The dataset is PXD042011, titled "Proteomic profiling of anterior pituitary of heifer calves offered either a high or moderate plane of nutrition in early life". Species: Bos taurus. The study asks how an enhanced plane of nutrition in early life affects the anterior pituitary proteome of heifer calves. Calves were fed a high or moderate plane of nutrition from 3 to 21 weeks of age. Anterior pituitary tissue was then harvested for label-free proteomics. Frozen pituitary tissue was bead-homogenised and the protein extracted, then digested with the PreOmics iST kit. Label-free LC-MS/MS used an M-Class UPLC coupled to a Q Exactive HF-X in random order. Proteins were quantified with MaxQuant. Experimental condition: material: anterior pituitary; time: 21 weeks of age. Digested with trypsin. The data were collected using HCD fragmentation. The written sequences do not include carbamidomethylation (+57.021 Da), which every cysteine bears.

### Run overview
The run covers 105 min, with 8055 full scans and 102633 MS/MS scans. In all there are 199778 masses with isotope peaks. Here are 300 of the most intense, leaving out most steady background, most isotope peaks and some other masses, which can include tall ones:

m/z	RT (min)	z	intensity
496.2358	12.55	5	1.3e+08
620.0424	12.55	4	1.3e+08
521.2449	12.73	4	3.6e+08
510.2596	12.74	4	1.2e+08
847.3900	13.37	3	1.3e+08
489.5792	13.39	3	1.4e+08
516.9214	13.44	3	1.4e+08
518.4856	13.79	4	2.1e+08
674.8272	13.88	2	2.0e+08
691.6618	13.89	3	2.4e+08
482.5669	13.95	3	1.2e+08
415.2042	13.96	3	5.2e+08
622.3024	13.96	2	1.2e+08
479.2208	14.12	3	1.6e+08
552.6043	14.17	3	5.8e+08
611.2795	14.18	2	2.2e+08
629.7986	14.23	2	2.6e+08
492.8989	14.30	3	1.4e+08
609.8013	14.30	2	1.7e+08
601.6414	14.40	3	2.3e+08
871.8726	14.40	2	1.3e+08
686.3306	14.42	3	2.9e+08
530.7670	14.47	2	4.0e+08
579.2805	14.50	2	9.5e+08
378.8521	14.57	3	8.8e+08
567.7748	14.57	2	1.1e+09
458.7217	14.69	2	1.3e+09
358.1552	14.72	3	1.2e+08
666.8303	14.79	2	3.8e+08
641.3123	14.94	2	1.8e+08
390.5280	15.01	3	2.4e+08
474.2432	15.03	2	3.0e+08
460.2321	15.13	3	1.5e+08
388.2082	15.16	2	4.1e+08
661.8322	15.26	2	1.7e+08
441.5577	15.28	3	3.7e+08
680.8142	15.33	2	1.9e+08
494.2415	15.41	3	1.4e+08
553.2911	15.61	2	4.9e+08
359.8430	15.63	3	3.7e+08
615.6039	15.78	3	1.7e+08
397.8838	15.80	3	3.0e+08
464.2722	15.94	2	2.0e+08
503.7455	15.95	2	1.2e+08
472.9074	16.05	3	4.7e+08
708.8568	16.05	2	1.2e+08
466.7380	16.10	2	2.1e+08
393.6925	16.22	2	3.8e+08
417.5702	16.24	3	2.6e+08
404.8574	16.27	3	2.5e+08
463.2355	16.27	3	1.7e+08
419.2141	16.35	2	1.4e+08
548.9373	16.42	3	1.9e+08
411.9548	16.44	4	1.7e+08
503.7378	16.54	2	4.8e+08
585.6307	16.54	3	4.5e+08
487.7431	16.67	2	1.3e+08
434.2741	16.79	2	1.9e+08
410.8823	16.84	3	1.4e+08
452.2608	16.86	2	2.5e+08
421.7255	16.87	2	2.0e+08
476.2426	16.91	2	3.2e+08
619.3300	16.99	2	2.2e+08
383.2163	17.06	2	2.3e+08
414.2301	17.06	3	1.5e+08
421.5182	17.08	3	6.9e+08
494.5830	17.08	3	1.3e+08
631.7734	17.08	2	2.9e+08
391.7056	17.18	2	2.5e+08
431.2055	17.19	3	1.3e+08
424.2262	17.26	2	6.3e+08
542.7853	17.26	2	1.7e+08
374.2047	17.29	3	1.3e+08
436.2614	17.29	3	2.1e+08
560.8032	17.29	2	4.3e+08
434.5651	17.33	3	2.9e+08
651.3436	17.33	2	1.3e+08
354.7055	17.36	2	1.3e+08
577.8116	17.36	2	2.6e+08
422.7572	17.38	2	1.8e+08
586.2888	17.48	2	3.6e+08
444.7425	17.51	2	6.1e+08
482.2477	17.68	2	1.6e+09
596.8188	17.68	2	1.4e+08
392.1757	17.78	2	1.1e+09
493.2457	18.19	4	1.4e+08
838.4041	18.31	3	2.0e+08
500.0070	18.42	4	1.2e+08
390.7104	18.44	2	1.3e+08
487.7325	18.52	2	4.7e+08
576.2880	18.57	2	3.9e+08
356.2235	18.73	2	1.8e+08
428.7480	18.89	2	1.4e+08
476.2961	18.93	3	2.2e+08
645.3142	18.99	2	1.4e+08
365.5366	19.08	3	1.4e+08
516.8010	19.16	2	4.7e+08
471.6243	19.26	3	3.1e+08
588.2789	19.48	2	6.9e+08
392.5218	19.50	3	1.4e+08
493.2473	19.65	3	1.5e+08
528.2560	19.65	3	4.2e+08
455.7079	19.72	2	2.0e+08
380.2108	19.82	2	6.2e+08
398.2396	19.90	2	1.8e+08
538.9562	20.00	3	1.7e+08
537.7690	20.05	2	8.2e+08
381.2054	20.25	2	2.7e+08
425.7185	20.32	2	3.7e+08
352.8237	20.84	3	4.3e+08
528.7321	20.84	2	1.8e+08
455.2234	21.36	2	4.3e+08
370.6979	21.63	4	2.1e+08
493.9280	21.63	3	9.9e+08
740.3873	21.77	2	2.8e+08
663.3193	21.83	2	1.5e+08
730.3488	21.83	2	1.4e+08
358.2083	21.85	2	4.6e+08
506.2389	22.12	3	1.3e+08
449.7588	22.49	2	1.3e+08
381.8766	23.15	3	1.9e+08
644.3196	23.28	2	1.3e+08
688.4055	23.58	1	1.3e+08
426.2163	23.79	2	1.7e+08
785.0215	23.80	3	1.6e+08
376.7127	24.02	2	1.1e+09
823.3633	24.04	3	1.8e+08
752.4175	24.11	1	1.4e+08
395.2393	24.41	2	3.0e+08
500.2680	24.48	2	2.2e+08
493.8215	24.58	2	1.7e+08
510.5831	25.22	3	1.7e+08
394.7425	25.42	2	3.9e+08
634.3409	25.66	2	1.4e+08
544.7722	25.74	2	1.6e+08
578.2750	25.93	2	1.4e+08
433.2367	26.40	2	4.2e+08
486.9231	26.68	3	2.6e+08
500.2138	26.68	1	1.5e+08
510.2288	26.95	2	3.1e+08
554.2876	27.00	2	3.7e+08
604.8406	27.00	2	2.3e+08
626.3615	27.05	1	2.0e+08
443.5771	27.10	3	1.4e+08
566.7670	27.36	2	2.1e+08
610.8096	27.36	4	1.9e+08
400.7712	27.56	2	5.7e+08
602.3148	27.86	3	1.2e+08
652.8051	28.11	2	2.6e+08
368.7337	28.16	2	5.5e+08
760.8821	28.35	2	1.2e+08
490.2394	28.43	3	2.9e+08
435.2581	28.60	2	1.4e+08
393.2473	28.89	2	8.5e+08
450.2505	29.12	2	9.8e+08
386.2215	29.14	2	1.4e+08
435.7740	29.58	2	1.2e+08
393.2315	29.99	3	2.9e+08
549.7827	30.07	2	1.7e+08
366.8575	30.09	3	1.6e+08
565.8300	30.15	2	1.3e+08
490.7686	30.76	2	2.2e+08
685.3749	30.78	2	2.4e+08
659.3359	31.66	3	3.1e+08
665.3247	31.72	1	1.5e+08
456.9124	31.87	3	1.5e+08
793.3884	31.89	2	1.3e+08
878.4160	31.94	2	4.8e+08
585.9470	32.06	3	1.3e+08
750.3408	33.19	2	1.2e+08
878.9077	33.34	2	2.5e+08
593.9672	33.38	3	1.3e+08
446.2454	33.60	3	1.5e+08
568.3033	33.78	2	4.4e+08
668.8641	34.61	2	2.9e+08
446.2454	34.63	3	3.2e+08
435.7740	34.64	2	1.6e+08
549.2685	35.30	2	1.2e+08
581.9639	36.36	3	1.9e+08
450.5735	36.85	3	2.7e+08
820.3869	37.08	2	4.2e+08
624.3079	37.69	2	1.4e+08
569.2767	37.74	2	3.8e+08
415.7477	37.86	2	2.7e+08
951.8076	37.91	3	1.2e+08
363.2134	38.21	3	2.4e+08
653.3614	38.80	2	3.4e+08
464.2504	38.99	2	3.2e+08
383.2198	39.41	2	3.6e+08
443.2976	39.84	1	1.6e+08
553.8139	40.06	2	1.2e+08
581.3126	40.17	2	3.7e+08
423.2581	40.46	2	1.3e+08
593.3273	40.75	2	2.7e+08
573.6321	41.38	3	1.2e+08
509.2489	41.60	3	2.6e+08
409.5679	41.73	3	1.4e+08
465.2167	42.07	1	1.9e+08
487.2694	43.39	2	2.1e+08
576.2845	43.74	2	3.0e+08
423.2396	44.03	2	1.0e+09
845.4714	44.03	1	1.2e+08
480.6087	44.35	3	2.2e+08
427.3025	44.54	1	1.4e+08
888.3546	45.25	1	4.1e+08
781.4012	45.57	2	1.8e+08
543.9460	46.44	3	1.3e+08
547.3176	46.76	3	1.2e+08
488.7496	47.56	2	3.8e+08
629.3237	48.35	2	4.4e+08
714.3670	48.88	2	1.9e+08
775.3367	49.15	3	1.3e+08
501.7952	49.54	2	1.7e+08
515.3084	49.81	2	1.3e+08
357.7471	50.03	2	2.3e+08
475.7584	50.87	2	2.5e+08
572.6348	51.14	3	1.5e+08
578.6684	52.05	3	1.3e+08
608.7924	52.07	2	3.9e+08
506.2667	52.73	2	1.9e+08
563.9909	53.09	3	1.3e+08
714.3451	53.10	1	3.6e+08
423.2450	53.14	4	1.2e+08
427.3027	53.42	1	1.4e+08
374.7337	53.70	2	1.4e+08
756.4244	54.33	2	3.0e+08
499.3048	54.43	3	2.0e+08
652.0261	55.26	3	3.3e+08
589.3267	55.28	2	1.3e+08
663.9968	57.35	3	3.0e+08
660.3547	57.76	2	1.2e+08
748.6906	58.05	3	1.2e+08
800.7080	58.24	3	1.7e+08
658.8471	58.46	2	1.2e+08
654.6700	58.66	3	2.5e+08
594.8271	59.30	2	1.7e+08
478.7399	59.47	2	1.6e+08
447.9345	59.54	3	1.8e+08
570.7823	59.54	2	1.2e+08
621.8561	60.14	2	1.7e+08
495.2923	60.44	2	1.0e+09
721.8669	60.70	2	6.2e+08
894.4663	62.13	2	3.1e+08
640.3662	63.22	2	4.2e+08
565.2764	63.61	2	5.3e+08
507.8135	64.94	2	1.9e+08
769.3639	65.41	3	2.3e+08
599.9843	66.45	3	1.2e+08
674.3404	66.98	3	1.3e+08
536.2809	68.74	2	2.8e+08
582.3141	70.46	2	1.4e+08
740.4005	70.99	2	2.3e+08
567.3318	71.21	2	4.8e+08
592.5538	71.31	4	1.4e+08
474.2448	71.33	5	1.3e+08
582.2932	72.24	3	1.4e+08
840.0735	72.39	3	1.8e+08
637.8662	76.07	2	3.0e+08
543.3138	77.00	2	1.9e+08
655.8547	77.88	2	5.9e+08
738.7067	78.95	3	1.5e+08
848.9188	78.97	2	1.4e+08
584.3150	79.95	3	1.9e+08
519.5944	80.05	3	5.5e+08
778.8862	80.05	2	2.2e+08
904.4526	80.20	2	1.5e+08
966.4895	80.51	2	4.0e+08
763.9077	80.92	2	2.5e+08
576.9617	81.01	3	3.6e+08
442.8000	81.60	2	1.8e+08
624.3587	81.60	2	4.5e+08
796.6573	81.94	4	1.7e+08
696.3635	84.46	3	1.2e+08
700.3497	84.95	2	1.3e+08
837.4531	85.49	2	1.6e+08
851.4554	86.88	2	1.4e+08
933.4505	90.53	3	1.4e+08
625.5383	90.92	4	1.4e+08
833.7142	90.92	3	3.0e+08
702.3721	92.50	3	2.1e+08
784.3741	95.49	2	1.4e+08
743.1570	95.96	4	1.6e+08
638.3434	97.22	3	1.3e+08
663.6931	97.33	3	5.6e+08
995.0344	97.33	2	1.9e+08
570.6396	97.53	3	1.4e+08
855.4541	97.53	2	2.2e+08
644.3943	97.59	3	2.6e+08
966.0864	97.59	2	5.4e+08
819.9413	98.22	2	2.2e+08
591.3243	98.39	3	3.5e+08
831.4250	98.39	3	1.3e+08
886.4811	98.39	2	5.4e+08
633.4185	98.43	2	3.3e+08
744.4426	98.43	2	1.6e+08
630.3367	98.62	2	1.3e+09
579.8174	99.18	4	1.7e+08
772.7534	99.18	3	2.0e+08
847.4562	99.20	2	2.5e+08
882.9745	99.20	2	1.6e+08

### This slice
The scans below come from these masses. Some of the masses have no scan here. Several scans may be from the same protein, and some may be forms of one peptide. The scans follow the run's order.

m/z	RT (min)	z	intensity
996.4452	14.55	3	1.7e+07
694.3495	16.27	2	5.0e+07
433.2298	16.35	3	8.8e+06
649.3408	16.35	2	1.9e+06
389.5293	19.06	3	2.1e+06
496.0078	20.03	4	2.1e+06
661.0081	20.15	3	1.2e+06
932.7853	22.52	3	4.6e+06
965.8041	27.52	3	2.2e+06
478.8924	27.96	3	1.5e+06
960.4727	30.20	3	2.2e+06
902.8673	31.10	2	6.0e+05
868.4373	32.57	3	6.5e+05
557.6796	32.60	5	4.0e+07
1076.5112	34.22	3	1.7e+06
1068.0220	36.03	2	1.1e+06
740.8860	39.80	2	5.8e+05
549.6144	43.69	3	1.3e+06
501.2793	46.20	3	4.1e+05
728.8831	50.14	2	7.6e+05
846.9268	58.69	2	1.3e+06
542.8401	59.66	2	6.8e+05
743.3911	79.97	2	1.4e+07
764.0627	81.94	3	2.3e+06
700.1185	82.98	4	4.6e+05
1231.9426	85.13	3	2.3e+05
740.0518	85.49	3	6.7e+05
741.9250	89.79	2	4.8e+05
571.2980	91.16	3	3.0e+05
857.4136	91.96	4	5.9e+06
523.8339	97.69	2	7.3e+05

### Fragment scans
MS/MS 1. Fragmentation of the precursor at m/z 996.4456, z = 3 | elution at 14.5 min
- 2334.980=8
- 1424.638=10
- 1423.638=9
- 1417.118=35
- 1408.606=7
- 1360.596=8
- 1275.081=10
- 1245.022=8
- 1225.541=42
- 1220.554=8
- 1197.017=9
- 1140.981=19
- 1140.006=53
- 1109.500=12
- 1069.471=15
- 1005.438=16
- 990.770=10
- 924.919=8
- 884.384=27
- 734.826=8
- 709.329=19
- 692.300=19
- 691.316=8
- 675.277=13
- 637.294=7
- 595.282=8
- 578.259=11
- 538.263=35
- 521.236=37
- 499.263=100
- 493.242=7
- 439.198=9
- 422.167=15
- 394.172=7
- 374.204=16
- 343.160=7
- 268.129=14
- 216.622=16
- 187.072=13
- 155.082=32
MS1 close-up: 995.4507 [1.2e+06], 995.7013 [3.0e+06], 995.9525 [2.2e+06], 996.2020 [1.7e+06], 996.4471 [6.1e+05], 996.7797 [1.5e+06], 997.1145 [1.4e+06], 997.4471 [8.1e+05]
Labelled peaks: 499.26 -> y(5), 1069.47 -> y(11), 734.83 -> y(15)++, 884.38 -> y(18)++, 1005.44 -> y(21)++, 1140.01 -> y(24)++, 1197.02 -> y(25)++, 1225.54 -> y(26)++, 1275.08 -> y(27)++, 1360.60 -> y(29)++, 1417.12 -> y(30)++, 155.08 -> b(2), 268.13 -> b(3), 439.20 -> b(5), 538.26 -> b(6), 595.28 -> b(7), 709.33 -> b(8), 1220.55 -> b(14), 1245.02 -> b(27)++, 1408.61 -> y(30)-NH3++, 422.17 -> b(5)-NH3, 521.24 -> b(6)-NH3, 578.26 -> b(7)-NH3, 691.32 -> b(8)-H2O, 692.30 -> b(8)-NH3, 990.77 -> prec-NH3+++, 187.07 -> int. GE
Proposed sequence: GPP(ox)GNVGNP(ox)GVNGAP(ox)GEAGRDGNP(ox)GNDGPP(ox)GR
Match confidence: less likely, 35%

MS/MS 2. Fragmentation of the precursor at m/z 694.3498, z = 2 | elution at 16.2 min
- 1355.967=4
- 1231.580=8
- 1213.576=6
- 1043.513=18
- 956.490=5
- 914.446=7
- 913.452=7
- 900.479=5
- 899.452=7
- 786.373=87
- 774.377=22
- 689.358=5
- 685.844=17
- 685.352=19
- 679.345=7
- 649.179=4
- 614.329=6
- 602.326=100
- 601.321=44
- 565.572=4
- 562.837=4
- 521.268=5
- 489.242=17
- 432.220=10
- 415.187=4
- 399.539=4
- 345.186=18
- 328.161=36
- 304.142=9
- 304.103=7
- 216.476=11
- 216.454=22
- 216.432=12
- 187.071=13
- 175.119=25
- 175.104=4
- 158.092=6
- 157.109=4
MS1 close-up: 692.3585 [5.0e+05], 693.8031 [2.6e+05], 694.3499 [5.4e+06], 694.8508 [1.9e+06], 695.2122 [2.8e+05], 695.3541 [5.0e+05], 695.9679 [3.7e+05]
Labelled peaks: 175.12 -> y(1), 345.19 -> y(3), 432.22 -> y(4), 489.24 -> y(5), 602.33 -> y(6), 774.38 -> y(8), 601.32 -> y(12)++, 187.07 -> b(2), 614.33 -> b(6), 786.37 -> b(8), 899.45 -> b(9), 956.49 -> b(10), 1043.51 -> b(11), 1213.58 -> b(13), 157.11 -> y(1)-H2O, 158.09 -> y(1)-NH3, 328.16 -> y(3)-NH3, 415.19 -> y(4)-NH3, 913.45 -> y(9)-NH3, 685.35 -> prec-H2O++, 685.84 -> prec-NH3++
Proposed sequence: GETGLRGDIGSP(ox)GR
Match confidence: more likely than not, 75%

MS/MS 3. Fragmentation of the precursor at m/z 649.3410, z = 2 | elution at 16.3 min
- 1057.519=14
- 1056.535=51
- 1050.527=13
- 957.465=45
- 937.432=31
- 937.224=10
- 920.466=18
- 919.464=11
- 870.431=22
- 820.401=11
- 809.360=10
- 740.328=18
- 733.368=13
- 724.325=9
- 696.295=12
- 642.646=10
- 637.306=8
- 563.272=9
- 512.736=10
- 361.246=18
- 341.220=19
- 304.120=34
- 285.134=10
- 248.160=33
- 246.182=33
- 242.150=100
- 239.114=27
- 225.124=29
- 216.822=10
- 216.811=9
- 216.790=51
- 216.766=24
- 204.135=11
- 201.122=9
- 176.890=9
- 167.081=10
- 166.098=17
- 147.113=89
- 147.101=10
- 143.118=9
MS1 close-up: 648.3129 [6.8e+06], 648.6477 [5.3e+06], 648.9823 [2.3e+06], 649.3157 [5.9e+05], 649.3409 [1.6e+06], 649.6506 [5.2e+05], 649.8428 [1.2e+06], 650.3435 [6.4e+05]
Labelled peaks: 147.11 -> y(1), 248.16 -> y(2), 361.25 -> y(3), 733.37 -> y(6), 870.43 -> y(7), 957.47 -> y(8), 1056.54 -> y(9), 242.15 -> b(2), 341.22 -> b(3), 937.43 -> b(8), 1050.53 -> b(9), 225.12 -> b(2)-NH3
Proposed sequence: LQVSHQEDITK
Match confidence: almost certain, 99%

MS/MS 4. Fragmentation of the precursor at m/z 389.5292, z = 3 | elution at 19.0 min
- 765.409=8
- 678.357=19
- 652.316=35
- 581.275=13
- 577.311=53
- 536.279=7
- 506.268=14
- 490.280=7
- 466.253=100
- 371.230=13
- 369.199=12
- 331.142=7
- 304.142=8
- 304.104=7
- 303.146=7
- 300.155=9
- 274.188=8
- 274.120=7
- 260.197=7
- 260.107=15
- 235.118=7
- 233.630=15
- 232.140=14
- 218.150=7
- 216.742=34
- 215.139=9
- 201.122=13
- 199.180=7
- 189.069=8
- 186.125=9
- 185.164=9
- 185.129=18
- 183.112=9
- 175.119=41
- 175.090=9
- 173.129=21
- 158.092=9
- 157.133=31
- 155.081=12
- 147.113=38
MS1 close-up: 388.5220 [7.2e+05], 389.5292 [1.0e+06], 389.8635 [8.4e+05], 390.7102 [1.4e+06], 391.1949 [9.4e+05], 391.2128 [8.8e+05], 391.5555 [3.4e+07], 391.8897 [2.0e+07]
Labelled peaks: 175.12 -> y(1), 232.14 -> y(2), 369.20 -> y(3), 466.25 -> y(4), 233.63 -> y(4)++, 581.28 -> y(5), 652.32 -> y(6), 260.11 -> b(3), 331.14 -> b(4), 158.09 -> y(1)-NH3, 303.15 -> a(4), 274.12 -> int. MAA, 300.16 -> int. IAD
Proposed sequence: AGMAAIADPHGR
Match confidence: almost certain, 99%

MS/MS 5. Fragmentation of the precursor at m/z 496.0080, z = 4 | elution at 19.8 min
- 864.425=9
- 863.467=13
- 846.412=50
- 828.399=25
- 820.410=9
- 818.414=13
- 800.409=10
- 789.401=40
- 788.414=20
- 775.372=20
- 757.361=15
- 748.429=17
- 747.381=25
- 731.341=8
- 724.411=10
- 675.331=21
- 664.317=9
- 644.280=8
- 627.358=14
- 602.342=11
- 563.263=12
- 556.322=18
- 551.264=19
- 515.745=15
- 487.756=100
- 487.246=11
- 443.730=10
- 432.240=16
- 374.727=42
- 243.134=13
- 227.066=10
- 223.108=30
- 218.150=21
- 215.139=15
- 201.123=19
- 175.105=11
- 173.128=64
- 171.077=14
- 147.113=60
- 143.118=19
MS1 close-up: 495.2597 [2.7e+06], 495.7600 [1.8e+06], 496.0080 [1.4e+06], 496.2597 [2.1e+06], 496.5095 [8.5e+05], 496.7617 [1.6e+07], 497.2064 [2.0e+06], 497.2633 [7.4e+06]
Labelled peaks: 556.32 -> y(6), 627.36 -> y(7), 724.41 -> y(8), 515.75 -> b(11)++, 551.26 -> b(12)++, 863.47 -> y(10)-NH3, 432.24 -> y(10)-NH3++
Proposed sequence: HGNRGEPGPAGAVGPAGAVGPR
Match confidence: about even, 60%

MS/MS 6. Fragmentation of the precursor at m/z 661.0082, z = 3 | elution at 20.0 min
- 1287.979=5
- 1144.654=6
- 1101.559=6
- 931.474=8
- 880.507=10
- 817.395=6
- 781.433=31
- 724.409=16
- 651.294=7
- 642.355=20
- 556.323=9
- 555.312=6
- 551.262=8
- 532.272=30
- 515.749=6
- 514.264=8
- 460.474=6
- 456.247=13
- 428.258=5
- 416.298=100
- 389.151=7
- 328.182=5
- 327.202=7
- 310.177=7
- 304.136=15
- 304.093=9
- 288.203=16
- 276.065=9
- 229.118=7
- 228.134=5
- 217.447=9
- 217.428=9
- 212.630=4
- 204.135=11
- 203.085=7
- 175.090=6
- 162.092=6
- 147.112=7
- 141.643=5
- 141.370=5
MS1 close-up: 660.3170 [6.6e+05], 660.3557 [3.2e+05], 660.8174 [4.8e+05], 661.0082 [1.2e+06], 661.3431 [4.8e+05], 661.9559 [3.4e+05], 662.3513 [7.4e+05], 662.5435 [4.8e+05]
Labelled peaks: 428.26 -> y(4), 556.32 -> y(6), 724.41 -> y(8), 781.43 -> y(9), 880.51 -> y(10), 651.29 -> b(6), 515.75 -> b(11)++, 551.26 -> b(12)++, 228.13 -> int. GAV
Proposed sequence: HGNRGEPGPAGAVGPAGAVGPR
Match confidence: highly likely, 90%

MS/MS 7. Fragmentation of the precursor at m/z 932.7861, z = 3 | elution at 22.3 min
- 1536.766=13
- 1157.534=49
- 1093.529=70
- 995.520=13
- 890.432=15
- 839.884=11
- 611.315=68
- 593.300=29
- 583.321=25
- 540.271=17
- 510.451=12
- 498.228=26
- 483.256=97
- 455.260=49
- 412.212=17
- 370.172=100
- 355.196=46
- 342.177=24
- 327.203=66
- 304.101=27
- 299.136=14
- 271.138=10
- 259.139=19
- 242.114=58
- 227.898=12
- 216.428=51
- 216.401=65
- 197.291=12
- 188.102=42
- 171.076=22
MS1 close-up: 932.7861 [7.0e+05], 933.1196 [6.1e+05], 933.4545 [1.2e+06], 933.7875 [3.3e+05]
Labelled peaks: 1093.53 -> y(25)++, 242.11 -> b(3), 299.14 -> b(4), 370.17 -> b(5), 483.26 -> b(6), 540.27 -> b(7), 611.32 -> b(8), 271.14 -> y(2)-NH3, 593.30 -> b(8)-H2O, 342.18 -> a(5), 455.26 -> a(6), 583.32 -> a(8), 171.08 -> int. P(ox)G, 355.20 -> int. P(ox)GAI
Proposed sequence: GAP(ox)GAIGAP(ox)GPAGANGDRGEAGPAGPAGPAGP(ox)R
Match confidence: less likely, 15%
Runners-up: GAP(ox)GAIGAP(ox)GPAGANGDRGEAGPAGP(ox)AGPAGPR (less likely, 5%); GAP(ox)GAIGAP(ox)GPAGANGDRGEAGPAGPAGP(ox)AGPR (less likely, 5%); GAP(ox)GAIGAP(ox)GPAGANGDRGEAGP(ox)AGPAGPAGPR (less likely, 5%)
The doubt is over which residue is modified.

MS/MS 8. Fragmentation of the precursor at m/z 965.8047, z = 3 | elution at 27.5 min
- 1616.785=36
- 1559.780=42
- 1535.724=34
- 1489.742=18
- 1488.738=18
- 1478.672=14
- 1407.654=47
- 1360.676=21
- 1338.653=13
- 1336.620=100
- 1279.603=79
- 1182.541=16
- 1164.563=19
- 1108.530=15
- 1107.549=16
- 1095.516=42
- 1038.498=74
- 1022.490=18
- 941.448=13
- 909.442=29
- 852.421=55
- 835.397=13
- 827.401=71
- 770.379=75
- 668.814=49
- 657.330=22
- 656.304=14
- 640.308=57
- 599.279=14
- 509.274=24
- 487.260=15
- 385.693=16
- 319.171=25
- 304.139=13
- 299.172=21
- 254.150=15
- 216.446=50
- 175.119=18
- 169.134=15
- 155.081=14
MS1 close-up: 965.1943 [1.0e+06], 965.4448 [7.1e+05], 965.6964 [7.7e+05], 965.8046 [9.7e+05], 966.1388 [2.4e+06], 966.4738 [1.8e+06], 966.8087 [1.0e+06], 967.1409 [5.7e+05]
Labelled peaks: 175.12 -> y(1), 319.17 -> y(3), 487.26 -> y(5), 657.33 -> y(7), 770.38 -> y(8), 385.69 -> y(8)++, 827.40 -> y(9), 941.45 -> y(10), 1038.50 -> y(11), 1095.52 -> y(12), 1182.54 -> y(13), 1279.60 -> y(14), 640.31 -> y(14)++, 1336.62 -> y(15), 668.81 -> y(15)++, 1407.65 -> y(16), 1535.72 -> y(18), 1022.49 -> y(24)++, 299.17 -> b(3), 599.28 -> b(6), 656.30 -> b(7), 852.42 -> b(9), 909.44 -> b(10), 1107.55 -> b(12), 1164.56 -> b(13), 1360.68 -> b(15), 1488.74 -> b(17), 1559.78 -> b(18), 1616.79 -> b(19), 835.40 -> b(9)-NH3, 155.08 -> int. GP, 254.15 -> int. GPV, 509.27 -> int. PVGPTG, 1489.74 -> b(17) isotope
Proposed sequence: GP(ox)KGENGPVGPTGPVGAAGPSGPNGP(ox)P(ox)GPAGSR
Match confidence: more likely than not, 65%

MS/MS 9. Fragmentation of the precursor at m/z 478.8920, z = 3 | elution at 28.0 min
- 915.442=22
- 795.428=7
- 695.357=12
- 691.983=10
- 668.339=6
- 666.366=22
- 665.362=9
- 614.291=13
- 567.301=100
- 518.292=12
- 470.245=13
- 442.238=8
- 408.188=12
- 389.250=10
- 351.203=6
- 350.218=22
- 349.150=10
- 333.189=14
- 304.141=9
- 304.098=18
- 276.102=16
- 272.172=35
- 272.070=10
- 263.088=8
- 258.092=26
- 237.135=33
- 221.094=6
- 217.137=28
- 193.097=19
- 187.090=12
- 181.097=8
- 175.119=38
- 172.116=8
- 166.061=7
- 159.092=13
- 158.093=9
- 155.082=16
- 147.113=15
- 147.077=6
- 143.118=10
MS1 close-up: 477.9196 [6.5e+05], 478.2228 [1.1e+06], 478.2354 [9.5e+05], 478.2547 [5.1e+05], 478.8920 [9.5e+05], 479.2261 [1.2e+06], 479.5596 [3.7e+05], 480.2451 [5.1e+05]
Labelled peaks: 175.12 -> y(1), 333.19 -> y(3), 470.25 -> y(4), 567.30 -> y(5), 695.36 -> y(6), 915.44 -> y(8), 276.10 -> b(3), 158.09 -> y(1)-NH3, 258.09 -> b(3)-H2O, 349.15 -> int. GYQ
Proposed sequence: GSMMIGYQPHGTR
Match confidence: almost certain, 99%

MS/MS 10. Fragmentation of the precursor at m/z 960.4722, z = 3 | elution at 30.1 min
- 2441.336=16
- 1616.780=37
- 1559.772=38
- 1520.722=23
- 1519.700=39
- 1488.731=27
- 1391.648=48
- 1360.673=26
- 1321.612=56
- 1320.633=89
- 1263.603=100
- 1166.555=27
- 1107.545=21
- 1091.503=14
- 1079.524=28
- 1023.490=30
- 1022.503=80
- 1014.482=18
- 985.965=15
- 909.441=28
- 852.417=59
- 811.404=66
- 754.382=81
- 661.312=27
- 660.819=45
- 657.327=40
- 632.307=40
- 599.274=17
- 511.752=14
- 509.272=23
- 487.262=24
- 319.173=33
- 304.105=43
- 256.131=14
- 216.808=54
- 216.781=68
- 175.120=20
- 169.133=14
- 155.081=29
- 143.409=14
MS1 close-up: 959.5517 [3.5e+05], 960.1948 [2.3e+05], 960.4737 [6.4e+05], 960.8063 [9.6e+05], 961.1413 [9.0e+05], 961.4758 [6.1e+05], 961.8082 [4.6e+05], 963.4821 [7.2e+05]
Labelled peaks: 175.12 -> y(1), 319.17 -> y(3), 487.26 -> y(5), 657.33 -> y(7), 754.38 -> y(8), 811.40 -> y(9), 1022.50 -> y(11), 511.75 -> y(11)++, 1079.52 -> y(12), 1166.56 -> y(13), 1263.60 -> y(14), 632.31 -> y(14)++, 1320.63 -> y(15), 660.82 -> y(15)++, 1391.65 -> y(16), 1519.70 -> y(18), 1014.48 -> y(24)++, 599.27 -> b(6), 852.42 -> b(9), 909.44 -> b(10), 1107.55 -> b(12), 1360.67 -> b(15), 1488.73 -> b(17), 1559.77 -> b(18), 1616.78 -> b(19), 155.08 -> int. GP, 256.13 -> int. GPT, 509.27 -> int. PVGPTG
Proposed sequence: GP(ox)KGENGPVGPTGPVGAAGPSGPNGPP(ox)GPAGSR
Match confidence: about even, 45%
Runners-up: GPKGENGP(ox)VGPTGPVGAAGPSGPNGPP(ox)GPAGSR (less likely, 15%)
The doubt is over which residue is modified.

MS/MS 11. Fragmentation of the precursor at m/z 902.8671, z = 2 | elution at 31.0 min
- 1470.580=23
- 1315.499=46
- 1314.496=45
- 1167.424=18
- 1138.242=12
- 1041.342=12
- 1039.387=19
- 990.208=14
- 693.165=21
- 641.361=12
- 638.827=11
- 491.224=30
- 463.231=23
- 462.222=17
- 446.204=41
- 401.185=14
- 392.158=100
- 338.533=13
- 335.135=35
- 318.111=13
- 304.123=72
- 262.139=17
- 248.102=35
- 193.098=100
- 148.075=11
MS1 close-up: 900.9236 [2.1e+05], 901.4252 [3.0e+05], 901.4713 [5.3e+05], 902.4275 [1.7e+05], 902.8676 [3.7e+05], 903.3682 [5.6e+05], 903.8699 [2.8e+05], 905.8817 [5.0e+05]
Labelled peaks: 1315.50 -> b(11)
Proposed sequence: EESTSPECEEHDSLR
Match confidence: less likely, 30%

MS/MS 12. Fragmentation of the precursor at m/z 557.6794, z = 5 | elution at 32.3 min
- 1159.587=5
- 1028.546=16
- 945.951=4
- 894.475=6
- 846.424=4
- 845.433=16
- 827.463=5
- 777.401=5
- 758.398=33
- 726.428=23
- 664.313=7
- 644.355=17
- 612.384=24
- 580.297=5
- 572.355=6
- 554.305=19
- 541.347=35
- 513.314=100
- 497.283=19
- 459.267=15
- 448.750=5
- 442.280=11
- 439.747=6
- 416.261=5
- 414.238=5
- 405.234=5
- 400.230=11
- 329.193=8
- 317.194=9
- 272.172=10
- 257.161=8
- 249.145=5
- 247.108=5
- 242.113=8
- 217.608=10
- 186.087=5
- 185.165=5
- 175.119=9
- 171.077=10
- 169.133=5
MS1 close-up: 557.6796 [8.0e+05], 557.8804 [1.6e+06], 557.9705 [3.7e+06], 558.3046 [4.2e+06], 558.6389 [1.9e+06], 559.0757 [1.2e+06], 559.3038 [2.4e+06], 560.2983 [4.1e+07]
Labelled peaks: 175.12 -> y(1), 272.17 -> y(2), 329.19 -> y(3), 400.23 -> y(4), 497.28 -> y(5), 249.15 -> y(5)++, 554.31 -> y(6), 894.48 -> y(10), 664.31 -> b(7), 777.40 -> b(8), 945.95 -> b(20)++, 242.11 -> int. GAP(ox)
Proposed sequence: GHNGLQGLP(ox)GLAGHHGDQGAP(ox)GAVGPAGPR
Match confidence: less likely, 35%

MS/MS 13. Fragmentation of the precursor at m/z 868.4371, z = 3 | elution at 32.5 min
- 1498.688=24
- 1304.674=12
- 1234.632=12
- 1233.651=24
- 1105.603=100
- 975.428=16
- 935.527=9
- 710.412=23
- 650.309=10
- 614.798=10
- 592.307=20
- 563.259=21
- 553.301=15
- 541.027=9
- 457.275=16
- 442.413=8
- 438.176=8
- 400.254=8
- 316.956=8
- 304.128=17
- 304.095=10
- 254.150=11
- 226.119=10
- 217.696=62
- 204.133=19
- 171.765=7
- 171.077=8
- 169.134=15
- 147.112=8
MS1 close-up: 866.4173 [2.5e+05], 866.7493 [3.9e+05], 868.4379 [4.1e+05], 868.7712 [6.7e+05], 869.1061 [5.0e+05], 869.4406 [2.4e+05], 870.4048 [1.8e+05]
Labelled peaks: 147.11 -> y(1), 204.13 -> y(2), 400.25 -> y(4), 457.28 -> y(5), 710.41 -> y(8), 935.53 -> y(10), 1105.60 -> y(12), 553.30 -> y(12)++, 1233.65 -> y(14), 1304.67 -> y(15), 563.26 -> b(5), 975.43 -> b(10), 614.80 -> b(13)++, 650.31 -> b(14)++, 1498.69 -> b(17), 171.08 -> int. P(ox)G, 226.12 -> int. PQ, 254.15 -> int. GPV
Proposed sequence: GERGYP(ox)GNAGPVGAAGAP(ox)GPQGPVGPVGK
Match confidence: less likely, 35%

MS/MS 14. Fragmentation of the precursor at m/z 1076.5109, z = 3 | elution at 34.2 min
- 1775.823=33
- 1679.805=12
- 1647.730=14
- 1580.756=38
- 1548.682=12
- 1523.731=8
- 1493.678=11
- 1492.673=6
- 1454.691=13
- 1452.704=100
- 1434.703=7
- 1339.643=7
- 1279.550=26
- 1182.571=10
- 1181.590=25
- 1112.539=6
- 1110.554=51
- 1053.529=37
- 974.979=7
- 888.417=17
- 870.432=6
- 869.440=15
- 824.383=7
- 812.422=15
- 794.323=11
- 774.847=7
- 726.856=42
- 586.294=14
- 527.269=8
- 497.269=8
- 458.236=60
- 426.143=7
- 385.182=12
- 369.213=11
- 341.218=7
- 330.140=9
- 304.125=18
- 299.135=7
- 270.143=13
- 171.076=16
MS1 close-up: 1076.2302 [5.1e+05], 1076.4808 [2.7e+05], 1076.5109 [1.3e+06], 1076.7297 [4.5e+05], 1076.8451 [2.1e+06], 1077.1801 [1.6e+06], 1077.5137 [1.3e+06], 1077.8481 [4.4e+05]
Labelled peaks: 458.24 -> y(4), 812.42 -> y(8), 869.44 -> y(9), 1053.53 -> y(11), 527.27 -> y(11)++, 1110.55 -> y(12), 1181.59 -> y(13), 1339.64 -> y(15), 1452.70 -> y(16), 726.86 -> y(16)++, 1523.73 -> y(17), 1580.76 -> y(18), 1679.81 -> y(19), 974.98 -> y(22)++, 171.08 -> b(2), 794.32 -> b(9), 1279.55 -> b(14), 1548.68 -> b(17), 774.85 -> b(17)++, 1647.73 -> b(18), 824.38 -> b(18)++, 1775.82 -> b(20), 888.42 -> b(20)++, 1434.70 -> y(16)-H2O, 270.14 -> int. P(ox)GV, 299.14 -> int. GAP(ox)G, 369.21 -> int. P(ox)GVV, 497.27 -> int. P(ox)GVVGA
Proposed sequence: GP(ox)SGPP(ox)GPDGNKGEP(ox)GVVGAP(ox)GTAGPSGPSGLPGER
Match confidence: less likely, 15%
Runners-up: GPSGP(ox)P(ox)GPDGNKGEP(ox)GVVGAP(ox)GTAGPSGPSGLPGER (less likely, 10%); GPSGPP(ox)GP(ox)DGNKGEP(ox)GVVGAP(ox)GTAGPSGPSGLPGER (less likely, 10%)
The doubt is over which residue is modified.

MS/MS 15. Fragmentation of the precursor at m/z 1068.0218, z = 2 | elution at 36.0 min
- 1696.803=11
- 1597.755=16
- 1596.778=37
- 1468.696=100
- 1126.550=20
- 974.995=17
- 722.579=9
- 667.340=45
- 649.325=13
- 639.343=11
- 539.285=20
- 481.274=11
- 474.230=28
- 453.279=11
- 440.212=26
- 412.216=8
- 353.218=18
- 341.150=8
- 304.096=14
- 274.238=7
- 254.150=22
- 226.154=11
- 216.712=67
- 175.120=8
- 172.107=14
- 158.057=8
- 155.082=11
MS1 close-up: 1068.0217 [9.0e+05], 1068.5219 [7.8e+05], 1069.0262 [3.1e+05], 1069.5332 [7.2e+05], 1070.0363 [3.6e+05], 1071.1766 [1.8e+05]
Labelled peaks: 175.12 -> y(1), 474.23 -> y(4), 1126.55 -> y(12), 1468.70 -> y(16), 1596.78 -> y(18), 975.00 -> y(22)++, 341.15 -> b(4), 440.21 -> b(5), 539.29 -> b(6), 667.34 -> b(8), 649.33 -> b(8)-H2O, 155.08 -> int. PG, 254.15 -> int. PGV, 353.22 -> int. PGVV, 481.27 -> int. PGVVGA
Proposed sequence: GEPGVVGAP(ox)GTAGPSGPSGLP(ox)GER
Match confidence: less likely, 35%

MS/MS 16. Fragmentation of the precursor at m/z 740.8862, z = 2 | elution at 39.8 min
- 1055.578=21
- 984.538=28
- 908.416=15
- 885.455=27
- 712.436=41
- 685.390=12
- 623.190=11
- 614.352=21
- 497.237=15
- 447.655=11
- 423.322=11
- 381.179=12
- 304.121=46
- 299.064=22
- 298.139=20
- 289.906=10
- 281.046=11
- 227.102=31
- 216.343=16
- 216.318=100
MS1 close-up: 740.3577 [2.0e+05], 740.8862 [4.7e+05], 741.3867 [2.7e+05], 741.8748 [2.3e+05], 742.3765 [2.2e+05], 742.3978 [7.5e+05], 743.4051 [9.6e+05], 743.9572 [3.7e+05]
Labelled peaks: 614.35 -> y(6), 685.39 -> y(7), 984.54 -> y(10), 1055.58 -> y(11), 497.24 -> b(6), 298.14 -> int. PEA
Proposed sequence: AGPEAAVEAAPEGALK
Match confidence: highly likely, 90%

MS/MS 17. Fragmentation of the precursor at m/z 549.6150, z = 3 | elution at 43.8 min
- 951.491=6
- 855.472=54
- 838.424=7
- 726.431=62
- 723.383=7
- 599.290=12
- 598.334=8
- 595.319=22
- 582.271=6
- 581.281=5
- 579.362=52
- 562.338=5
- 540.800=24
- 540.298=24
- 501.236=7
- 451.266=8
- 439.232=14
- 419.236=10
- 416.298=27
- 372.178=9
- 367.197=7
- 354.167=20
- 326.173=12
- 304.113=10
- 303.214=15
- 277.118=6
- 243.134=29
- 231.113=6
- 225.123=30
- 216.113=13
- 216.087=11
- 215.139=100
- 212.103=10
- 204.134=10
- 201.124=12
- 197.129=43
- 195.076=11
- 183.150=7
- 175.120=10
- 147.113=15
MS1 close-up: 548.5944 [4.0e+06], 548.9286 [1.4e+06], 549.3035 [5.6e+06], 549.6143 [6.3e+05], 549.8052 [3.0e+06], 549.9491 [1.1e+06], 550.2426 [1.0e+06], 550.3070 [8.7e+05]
Labelled peaks: 175.12 -> y(1), 439.23 -> y(3), 595.32 -> y(5), 723.38 -> y(6), 951.49 -> y(8), 599.29 -> b(5), 581.28 -> b(5)-H2O, 582.27 -> b(5)-NH3
Proposed sequence: QGHYLPLDQGVYTR
Match confidence: highly likely, 90%

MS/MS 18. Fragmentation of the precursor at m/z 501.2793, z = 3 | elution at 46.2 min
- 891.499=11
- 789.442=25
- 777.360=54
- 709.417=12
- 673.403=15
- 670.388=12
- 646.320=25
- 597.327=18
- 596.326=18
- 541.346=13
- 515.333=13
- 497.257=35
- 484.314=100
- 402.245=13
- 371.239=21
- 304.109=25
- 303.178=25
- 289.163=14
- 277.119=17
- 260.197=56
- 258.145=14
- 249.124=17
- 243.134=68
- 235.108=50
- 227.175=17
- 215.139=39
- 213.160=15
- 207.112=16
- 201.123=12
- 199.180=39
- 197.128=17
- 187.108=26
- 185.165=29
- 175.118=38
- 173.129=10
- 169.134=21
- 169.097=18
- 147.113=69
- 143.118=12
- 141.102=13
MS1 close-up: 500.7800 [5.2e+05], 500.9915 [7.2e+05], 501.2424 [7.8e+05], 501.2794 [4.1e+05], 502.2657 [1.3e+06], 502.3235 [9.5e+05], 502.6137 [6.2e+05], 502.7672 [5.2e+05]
Labelled peaks: 147.11 -> y(1), 260.20 -> y(2), 371.24 -> b(3), 541.35 -> b(5), 670.39 -> b(6)
Proposed sequence: RTILGEENLDTLK
Match confidence: highly likely, 90%

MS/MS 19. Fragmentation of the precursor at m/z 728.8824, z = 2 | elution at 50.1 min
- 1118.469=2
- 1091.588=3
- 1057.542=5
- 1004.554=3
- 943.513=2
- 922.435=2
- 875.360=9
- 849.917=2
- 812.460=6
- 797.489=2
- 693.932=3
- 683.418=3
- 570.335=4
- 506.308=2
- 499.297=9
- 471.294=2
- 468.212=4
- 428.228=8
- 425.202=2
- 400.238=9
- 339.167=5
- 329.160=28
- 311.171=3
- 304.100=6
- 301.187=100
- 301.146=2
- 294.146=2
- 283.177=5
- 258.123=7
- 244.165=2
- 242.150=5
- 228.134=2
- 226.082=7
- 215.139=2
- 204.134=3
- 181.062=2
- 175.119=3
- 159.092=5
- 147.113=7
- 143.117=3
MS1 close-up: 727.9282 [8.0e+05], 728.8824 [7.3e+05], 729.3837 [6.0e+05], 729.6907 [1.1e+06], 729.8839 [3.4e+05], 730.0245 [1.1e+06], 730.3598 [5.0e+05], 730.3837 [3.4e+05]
Labelled peaks: 175.12 -> y(1), 499.30 -> y(4), 570.34 -> y(5), 683.42 -> y(6), 812.46 -> y(7), 1057.54 -> y(9), 244.17 -> a(3)
Proposed sequence: TGLQNMELAPVQR
Match confidence: highly likely, 90%

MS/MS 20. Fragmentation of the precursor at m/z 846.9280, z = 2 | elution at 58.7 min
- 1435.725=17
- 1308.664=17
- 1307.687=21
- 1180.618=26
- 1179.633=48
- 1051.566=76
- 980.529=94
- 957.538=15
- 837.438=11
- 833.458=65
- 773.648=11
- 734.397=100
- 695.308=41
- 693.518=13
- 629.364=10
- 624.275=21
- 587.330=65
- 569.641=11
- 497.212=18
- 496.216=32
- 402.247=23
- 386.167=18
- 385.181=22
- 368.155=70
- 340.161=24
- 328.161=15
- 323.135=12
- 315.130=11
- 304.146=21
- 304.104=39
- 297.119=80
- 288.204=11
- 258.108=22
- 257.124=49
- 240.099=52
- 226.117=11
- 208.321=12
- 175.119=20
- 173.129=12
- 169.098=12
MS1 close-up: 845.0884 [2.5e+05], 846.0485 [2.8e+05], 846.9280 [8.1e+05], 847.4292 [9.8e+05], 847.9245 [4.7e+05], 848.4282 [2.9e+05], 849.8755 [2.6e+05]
Labelled peaks: 175.12 -> y(1), 288.20 -> y(2), 402.25 -> y(3), 587.33 -> y(5), 734.40 -> y(6), 833.46 -> y(7), 980.53 -> y(8), 1051.57 -> y(9), 1179.63 -> y(10), 1307.69 -> y(11), 1435.73 -> y(13), 258.11 -> b(2), 315.13 -> b(3), 386.17 -> b(4), 240.10 -> b(2)-H2O, 297.12 -> b(3)-H2O, 368.16 -> b(4)-H2O, 496.22 -> b(5)-H2O, 624.28 -> b(6)-H2O, 695.31 -> b(7)-H2O, 257.12 -> int. QQ, 328.16 -> int. AQQ, 385.18 -> int. QGAQ
Proposed sequence: EQGAQQAFVFGQNLR
Match confidence: almost certain, 99%

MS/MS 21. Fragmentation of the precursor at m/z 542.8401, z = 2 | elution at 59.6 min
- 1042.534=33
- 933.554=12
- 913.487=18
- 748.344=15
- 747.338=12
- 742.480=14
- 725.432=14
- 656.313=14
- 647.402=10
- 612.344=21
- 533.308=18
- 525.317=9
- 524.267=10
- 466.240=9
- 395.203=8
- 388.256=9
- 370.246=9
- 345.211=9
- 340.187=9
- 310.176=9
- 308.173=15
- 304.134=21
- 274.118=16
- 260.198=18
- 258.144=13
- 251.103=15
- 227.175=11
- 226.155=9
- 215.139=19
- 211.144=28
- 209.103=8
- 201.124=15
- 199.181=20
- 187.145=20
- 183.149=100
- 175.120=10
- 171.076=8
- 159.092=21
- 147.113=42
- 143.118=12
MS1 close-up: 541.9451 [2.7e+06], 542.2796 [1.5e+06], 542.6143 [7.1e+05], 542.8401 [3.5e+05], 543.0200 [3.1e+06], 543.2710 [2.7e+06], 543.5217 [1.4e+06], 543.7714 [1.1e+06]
Labelled peaks: 175.12 -> y(1), 742.48 -> y(6), 215.14 -> b(2), 187.15 -> a(2)
Proposed sequence: LTQEVLLLR
Match confidence: highly likely, 90%
Apparently also in the isolation window: VAHSFNCTPIEGMLSHQLK (4+, m/z 543.02): 147.11 -> y(1), 260.20 -> y(2), 308.17 -> b(3), 388.26 -> y(3), 395.20 -> b(4), 525.32 -> y(4), 612.34 -> y(5), 656.31 -> b(6), 725.43 -> y(6), 913.49 -> y(8), 1042.53 -> y(9)

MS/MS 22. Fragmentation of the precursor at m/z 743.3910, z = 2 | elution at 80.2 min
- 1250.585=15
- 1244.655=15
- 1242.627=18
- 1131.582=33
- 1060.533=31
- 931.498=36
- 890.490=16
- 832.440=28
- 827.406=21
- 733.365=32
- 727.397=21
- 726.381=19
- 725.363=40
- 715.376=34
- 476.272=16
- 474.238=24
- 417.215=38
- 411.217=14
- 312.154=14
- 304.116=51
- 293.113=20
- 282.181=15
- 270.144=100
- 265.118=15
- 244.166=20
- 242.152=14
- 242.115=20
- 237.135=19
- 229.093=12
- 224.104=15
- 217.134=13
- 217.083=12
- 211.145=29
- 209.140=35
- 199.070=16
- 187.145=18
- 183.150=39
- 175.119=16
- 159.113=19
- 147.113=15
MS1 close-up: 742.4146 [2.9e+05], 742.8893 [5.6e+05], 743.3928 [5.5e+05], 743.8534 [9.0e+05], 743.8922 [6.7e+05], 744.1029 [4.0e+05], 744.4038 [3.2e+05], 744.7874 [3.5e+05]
Labelled peaks: 175.12 -> y(1), 476.27 -> y(4), 733.37 -> y(6), 832.44 -> y(7), 931.50 -> y(8), 1060.53 -> y(9), 1131.58 -> y(10), 1244.66 -> y(11), 242.12 -> b(3), 224.10 -> b(3)-H2O, 282.18 -> int. PLA
Proposed sequence: GSPLAEVVEQGIMR
Match confidence: almost certain, 99%

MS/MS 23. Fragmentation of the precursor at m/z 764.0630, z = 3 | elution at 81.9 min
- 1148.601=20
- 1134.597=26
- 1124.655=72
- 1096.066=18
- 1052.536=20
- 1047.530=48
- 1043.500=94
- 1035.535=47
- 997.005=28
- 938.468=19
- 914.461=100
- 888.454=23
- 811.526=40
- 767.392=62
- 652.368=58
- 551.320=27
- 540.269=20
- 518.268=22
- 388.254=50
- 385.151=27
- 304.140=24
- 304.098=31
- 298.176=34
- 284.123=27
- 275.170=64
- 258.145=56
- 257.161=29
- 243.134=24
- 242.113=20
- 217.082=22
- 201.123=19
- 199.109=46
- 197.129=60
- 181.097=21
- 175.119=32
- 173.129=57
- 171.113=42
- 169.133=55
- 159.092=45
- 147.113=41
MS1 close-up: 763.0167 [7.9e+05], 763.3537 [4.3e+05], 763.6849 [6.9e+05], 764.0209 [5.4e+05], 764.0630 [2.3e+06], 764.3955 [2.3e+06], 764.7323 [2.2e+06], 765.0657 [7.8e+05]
Labelled peaks: 147.11 -> y(1), 275.17 -> y(2), 388.25 -> y(3), 551.32 -> y(4), 652.37 -> y(5), 767.39 -> y(6), 914.46 -> y(7), 1043.50 -> y(8), 997.01 -> y(16)++, 1047.53 -> y(17)++, 1096.07 -> y(18)++, 197.13 -> b(2), 298.18 -> b(3), 1134.60 -> b(10), 257.16 -> y(2)-H2O, 258.15 -> y(2)-NH3, 938.47 -> y(15)-H2O++, 169.13 -> a(2), 171.11 -> int. PT-CO, 173.13 -> int. TV-CO, 181.10 -> int. PT-H2O, 199.11 -> int. PT, 201.12 -> int. TV, 217.08 -> int. DT, 243.13 -> int. IE
Proposed sequence: VPTVSRPYSFIEFDTYIQK
Match confidence: almost certain, 99%

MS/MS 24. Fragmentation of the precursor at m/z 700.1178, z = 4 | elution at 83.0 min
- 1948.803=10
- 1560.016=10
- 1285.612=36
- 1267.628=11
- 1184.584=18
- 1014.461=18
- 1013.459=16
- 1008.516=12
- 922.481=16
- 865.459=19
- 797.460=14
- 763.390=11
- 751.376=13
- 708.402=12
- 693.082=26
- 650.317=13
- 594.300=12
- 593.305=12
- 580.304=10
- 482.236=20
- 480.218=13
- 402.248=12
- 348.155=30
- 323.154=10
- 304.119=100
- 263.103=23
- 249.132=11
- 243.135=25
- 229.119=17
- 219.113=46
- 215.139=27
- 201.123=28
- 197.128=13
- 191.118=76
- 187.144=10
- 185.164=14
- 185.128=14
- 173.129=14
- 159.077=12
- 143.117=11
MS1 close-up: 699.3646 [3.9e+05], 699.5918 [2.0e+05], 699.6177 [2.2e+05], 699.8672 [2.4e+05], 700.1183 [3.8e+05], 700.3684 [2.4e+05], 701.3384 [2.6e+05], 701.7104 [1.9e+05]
Labelled peaks: 482.24 -> y(4), 708.40 -> y(6), 219.11 -> b(2), 348.16 -> b(3), 1267.63 -> b(11), 191.12 -> a(2)
Proposed sequence: AFEIVEALQEHPRDPNQILIGYSR at M+2
Match confidence: about even, 60%

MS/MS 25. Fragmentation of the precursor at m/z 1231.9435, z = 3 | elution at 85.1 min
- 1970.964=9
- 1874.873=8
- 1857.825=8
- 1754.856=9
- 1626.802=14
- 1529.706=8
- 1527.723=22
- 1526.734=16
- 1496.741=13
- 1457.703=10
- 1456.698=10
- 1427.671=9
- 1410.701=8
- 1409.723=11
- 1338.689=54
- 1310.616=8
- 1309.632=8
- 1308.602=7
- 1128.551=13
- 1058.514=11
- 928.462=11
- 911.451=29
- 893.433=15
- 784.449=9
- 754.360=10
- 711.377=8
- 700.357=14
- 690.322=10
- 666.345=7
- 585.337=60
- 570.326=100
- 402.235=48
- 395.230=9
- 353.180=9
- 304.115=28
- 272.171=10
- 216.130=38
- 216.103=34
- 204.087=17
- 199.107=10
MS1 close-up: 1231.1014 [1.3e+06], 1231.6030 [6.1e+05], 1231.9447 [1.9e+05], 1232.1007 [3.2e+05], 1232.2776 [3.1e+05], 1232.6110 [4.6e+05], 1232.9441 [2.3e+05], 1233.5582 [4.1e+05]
Labelled peaks: 585.34 -> y(5), 700.36 -> y(6), 928.46 -> y(8), 1128.55 -> y(10), 1338.69 -> y(12), 1409.72 -> y(13), 1496.74 -> y(14), 666.35 -> b(7), 911.45 -> b(10), 1626.80 -> b(17), 893.43 -> b(10)-H2O, 353.18 -> int. SAPP, 395.23 -> int. PTPV
Proposed sequence: AEPTPVASSAPPASSLYSSPVNSSAPLAEDIDPELAR
Match confidence: highly likely, 90%

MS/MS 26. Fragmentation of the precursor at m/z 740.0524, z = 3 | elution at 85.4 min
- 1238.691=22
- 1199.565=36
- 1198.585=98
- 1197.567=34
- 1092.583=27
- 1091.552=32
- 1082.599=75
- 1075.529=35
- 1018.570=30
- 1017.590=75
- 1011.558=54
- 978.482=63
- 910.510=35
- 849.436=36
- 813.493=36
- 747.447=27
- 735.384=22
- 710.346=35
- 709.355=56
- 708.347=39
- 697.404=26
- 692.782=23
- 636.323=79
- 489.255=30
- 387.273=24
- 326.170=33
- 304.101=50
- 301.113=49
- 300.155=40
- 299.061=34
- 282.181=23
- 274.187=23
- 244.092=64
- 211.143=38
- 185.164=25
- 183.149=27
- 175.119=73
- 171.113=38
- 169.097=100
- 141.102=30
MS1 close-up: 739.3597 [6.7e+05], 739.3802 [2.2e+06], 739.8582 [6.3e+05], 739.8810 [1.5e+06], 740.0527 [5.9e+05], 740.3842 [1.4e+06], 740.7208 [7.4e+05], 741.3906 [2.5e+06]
Labelled peaks: 175.12 -> y(1), 489.26 -> y(3), 636.32 -> y(4), 735.38 -> y(5), 849.44 -> y(6), 978.48 -> y(7), 1091.55 -> y(8), 697.40 -> b(6), 709.36 -> y(11)-NH3++, 282.18 -> b(3)-H2O, 185.16 -> a(2)
Proposed sequence: VLSHFLSSQQLENVFWQR
Match confidence: highly likely, 90%

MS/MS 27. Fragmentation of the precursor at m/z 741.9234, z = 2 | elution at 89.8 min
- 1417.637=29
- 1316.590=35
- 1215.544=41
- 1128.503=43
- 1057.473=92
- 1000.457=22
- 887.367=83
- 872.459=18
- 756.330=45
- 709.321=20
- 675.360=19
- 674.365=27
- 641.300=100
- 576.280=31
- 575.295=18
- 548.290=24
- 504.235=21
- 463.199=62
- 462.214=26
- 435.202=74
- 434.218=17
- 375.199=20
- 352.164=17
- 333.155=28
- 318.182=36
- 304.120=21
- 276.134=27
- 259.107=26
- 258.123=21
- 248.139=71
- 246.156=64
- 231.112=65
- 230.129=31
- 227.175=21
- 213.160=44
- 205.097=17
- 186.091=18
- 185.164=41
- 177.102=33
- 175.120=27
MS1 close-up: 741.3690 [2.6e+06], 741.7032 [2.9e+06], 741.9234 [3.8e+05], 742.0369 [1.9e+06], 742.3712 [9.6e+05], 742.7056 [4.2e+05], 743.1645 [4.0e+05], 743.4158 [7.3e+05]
Labelled peaks: 175.12 -> y(1), 872.46 -> y(8), 227.18 -> b(2)
Proposed sequence: LLVAVDGVNALWGR
Match confidence: about even, 60%
Runners-up: LVKEQSPGLREAR (less likely, 15%)
The fragments do not clearly separate these candidates.
Apparently also in the isolation window: QFGFIVLTTSAGIMDHEEAR (3+, m/z 741.37): 246.16 -> y(2), 276.13 -> b(2), 333.16 -> b(3), 375.20 -> y(3), 641.30 -> y(5), 756.33 -> y(6), 887.37 -> y(7), 1000.46 -> y(8), 1057.47 -> y(9), 1128.50 -> y(10), 1215.54 -> y(11), 1316.59 -> y(12), 1417.64 -> y(13)

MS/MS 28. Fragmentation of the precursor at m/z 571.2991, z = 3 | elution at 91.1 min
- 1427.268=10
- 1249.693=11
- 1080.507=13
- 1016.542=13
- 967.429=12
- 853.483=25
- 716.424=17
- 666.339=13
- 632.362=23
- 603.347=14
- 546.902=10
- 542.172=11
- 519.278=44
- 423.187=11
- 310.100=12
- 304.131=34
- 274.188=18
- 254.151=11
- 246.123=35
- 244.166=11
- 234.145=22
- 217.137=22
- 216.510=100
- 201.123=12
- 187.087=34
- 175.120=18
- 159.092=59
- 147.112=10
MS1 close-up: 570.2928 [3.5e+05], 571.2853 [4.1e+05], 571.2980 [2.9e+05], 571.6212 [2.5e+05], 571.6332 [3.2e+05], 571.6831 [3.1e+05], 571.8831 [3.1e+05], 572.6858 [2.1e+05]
Labelled peaks: 147.11 -> y(1), 234.15 -> y(2), 519.28 -> y(5), 632.36 -> y(6), 666.34 -> b(6), 967.43 -> b(8), 217.14 -> a(2), 159.09 -> imm W
Proposed sequence: FPHANVWDILGIDSK
Match confidence: highly likely, 90%

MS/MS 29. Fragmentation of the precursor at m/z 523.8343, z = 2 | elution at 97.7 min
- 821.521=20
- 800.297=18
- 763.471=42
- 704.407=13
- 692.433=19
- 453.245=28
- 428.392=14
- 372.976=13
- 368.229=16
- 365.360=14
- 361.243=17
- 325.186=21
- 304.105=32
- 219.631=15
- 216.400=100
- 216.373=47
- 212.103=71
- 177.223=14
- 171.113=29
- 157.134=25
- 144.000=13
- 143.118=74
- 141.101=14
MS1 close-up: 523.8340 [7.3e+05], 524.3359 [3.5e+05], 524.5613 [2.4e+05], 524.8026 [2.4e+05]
Labelled peaks: 361.24 -> y(3), 692.43 -> y(6), 763.47 -> y(7), 171.11 -> b(2), 143.12 -> a(2)
Proposed sequence: GILAAFLTLK
Match confidence: highly likely, 90%

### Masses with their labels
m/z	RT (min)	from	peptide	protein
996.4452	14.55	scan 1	GPP(ox)GNVGNP(ox)GVNGAP(ox)GEAGRDGNP(ox)GNDGPP(ox)GR (only a guess)	COL1A2, if the peptide is right
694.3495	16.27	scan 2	GETGLRGDIGSP(ox)GR (uncertain)	COL1A2, if the peptide is right
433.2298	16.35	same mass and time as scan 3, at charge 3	LQVSHQEDITK	IMPA1
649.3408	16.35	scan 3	LQVSHQEDITK	IMPA1
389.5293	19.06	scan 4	AGMAAIADPHGR	a variant or close relative of SLC27A1
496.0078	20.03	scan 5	HGNRGEPGPAGAVGPAGAVGPR (uncertain)	COL1A2, if the peptide is right
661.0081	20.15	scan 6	HGNRGEPGPAGAVGPAGAVGPR	COL1A2
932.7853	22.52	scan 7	GAP(ox)GAIGAP(ox)GPAGANGDRGEAGPAGPAGPAGP(ox)R (only a guess)	COL1A2, if the peptide is right
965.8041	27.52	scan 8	GP(ox)KGENGPVGPTGPVGAAGPSGPNGP(ox)P(ox)GPAGSR (uncertain)	COL1A2, if the peptide is right
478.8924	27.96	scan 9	GSMMIGYQPHGTR	CSAD
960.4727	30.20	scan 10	GP(ox)KGENGPVGPTGPVGAAGPSGPNGPP(ox)GPAGSR (only a guess)	COL1A2, if the peptide is right
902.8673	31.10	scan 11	EESTSPECEEHDSLR (only a guess)	PDE4DIP, if the peptide is right
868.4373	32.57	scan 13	GERGYP(ox)GNAGPVGAAGAP(ox)GPQGPVGPVGK (only a guess)	COL1A2, if the peptide is right
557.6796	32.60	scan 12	GHNGLQGLP(ox)GLAGHHGDQGAP(ox)GAVGPAGPR (only a guess)	COL1A2, if the peptide is right
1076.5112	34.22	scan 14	GP(ox)SGPP(ox)GPDGNKGEP(ox)GVVGAP(ox)GTAGPSGPSGLPGER (only a guess)	COL1A2, if the peptide is right
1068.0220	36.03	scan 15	GEPGVVGAP(ox)GTAGPSGPSGLP(ox)GER (only a guess)	COL1A2, if the peptide is right
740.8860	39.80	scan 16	AGPEAAVEAAPEGALK	NCOR2
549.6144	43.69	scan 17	QGHYLPLDQGVYTR	SLC27A1
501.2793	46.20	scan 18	RTILGEENLDTLK	CASP8
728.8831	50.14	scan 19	TGLQNMELAPVQR	LLGL2
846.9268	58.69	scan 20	EQGAQQAFVFGQNLR	RANBP3
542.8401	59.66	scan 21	LTQEVLLLR	PDE4DIP
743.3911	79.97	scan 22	GSPLAEVVEQGIMR	DAP3
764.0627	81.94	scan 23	VPTVSRPYSFIEFDTYIQK	SEC22B
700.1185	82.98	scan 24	AFEIVEALQEHPRDPNQILIGYSR at M+2 (uncertain)	LLGL2, if the peptide is right
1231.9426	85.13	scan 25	AEPTPVASSAPPASSLYSSPVNSSAPLAEDIDPELAR	HGS
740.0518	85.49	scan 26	VLSHFLSSQQLENVFWQR	LLGL2
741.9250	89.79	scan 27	LLVAVDGVNALWGR (uncertain)	DAP3, if the peptide is right
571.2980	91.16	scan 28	FPHANVWDILGIDSK	UGGT2
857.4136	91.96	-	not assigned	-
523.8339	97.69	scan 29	GILAAFLTLK	UGGT2

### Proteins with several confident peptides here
- Scans 4 and 17: 2 peptides of Long-chain fatty acid transport protein 1 (SLC27A1, Q3ZKN0) or of its close relatives.
- Scans 19 and 26: 2 peptides of LLGL scribble cell polarity complex component 2 (LLGL2, A0AAA9SWS7). These scans cover residues 310-327 and 773-785 of its 1109 residues. Scan 24 may belong here too.
- Scans 28 and 29: 2 peptides of UDP-glucose ceramide glucosyltransferase-like 1 (UGGT2, A0AAA9RVW3). These scans cover residues 581-595 and 790-799 of its 1517 residues.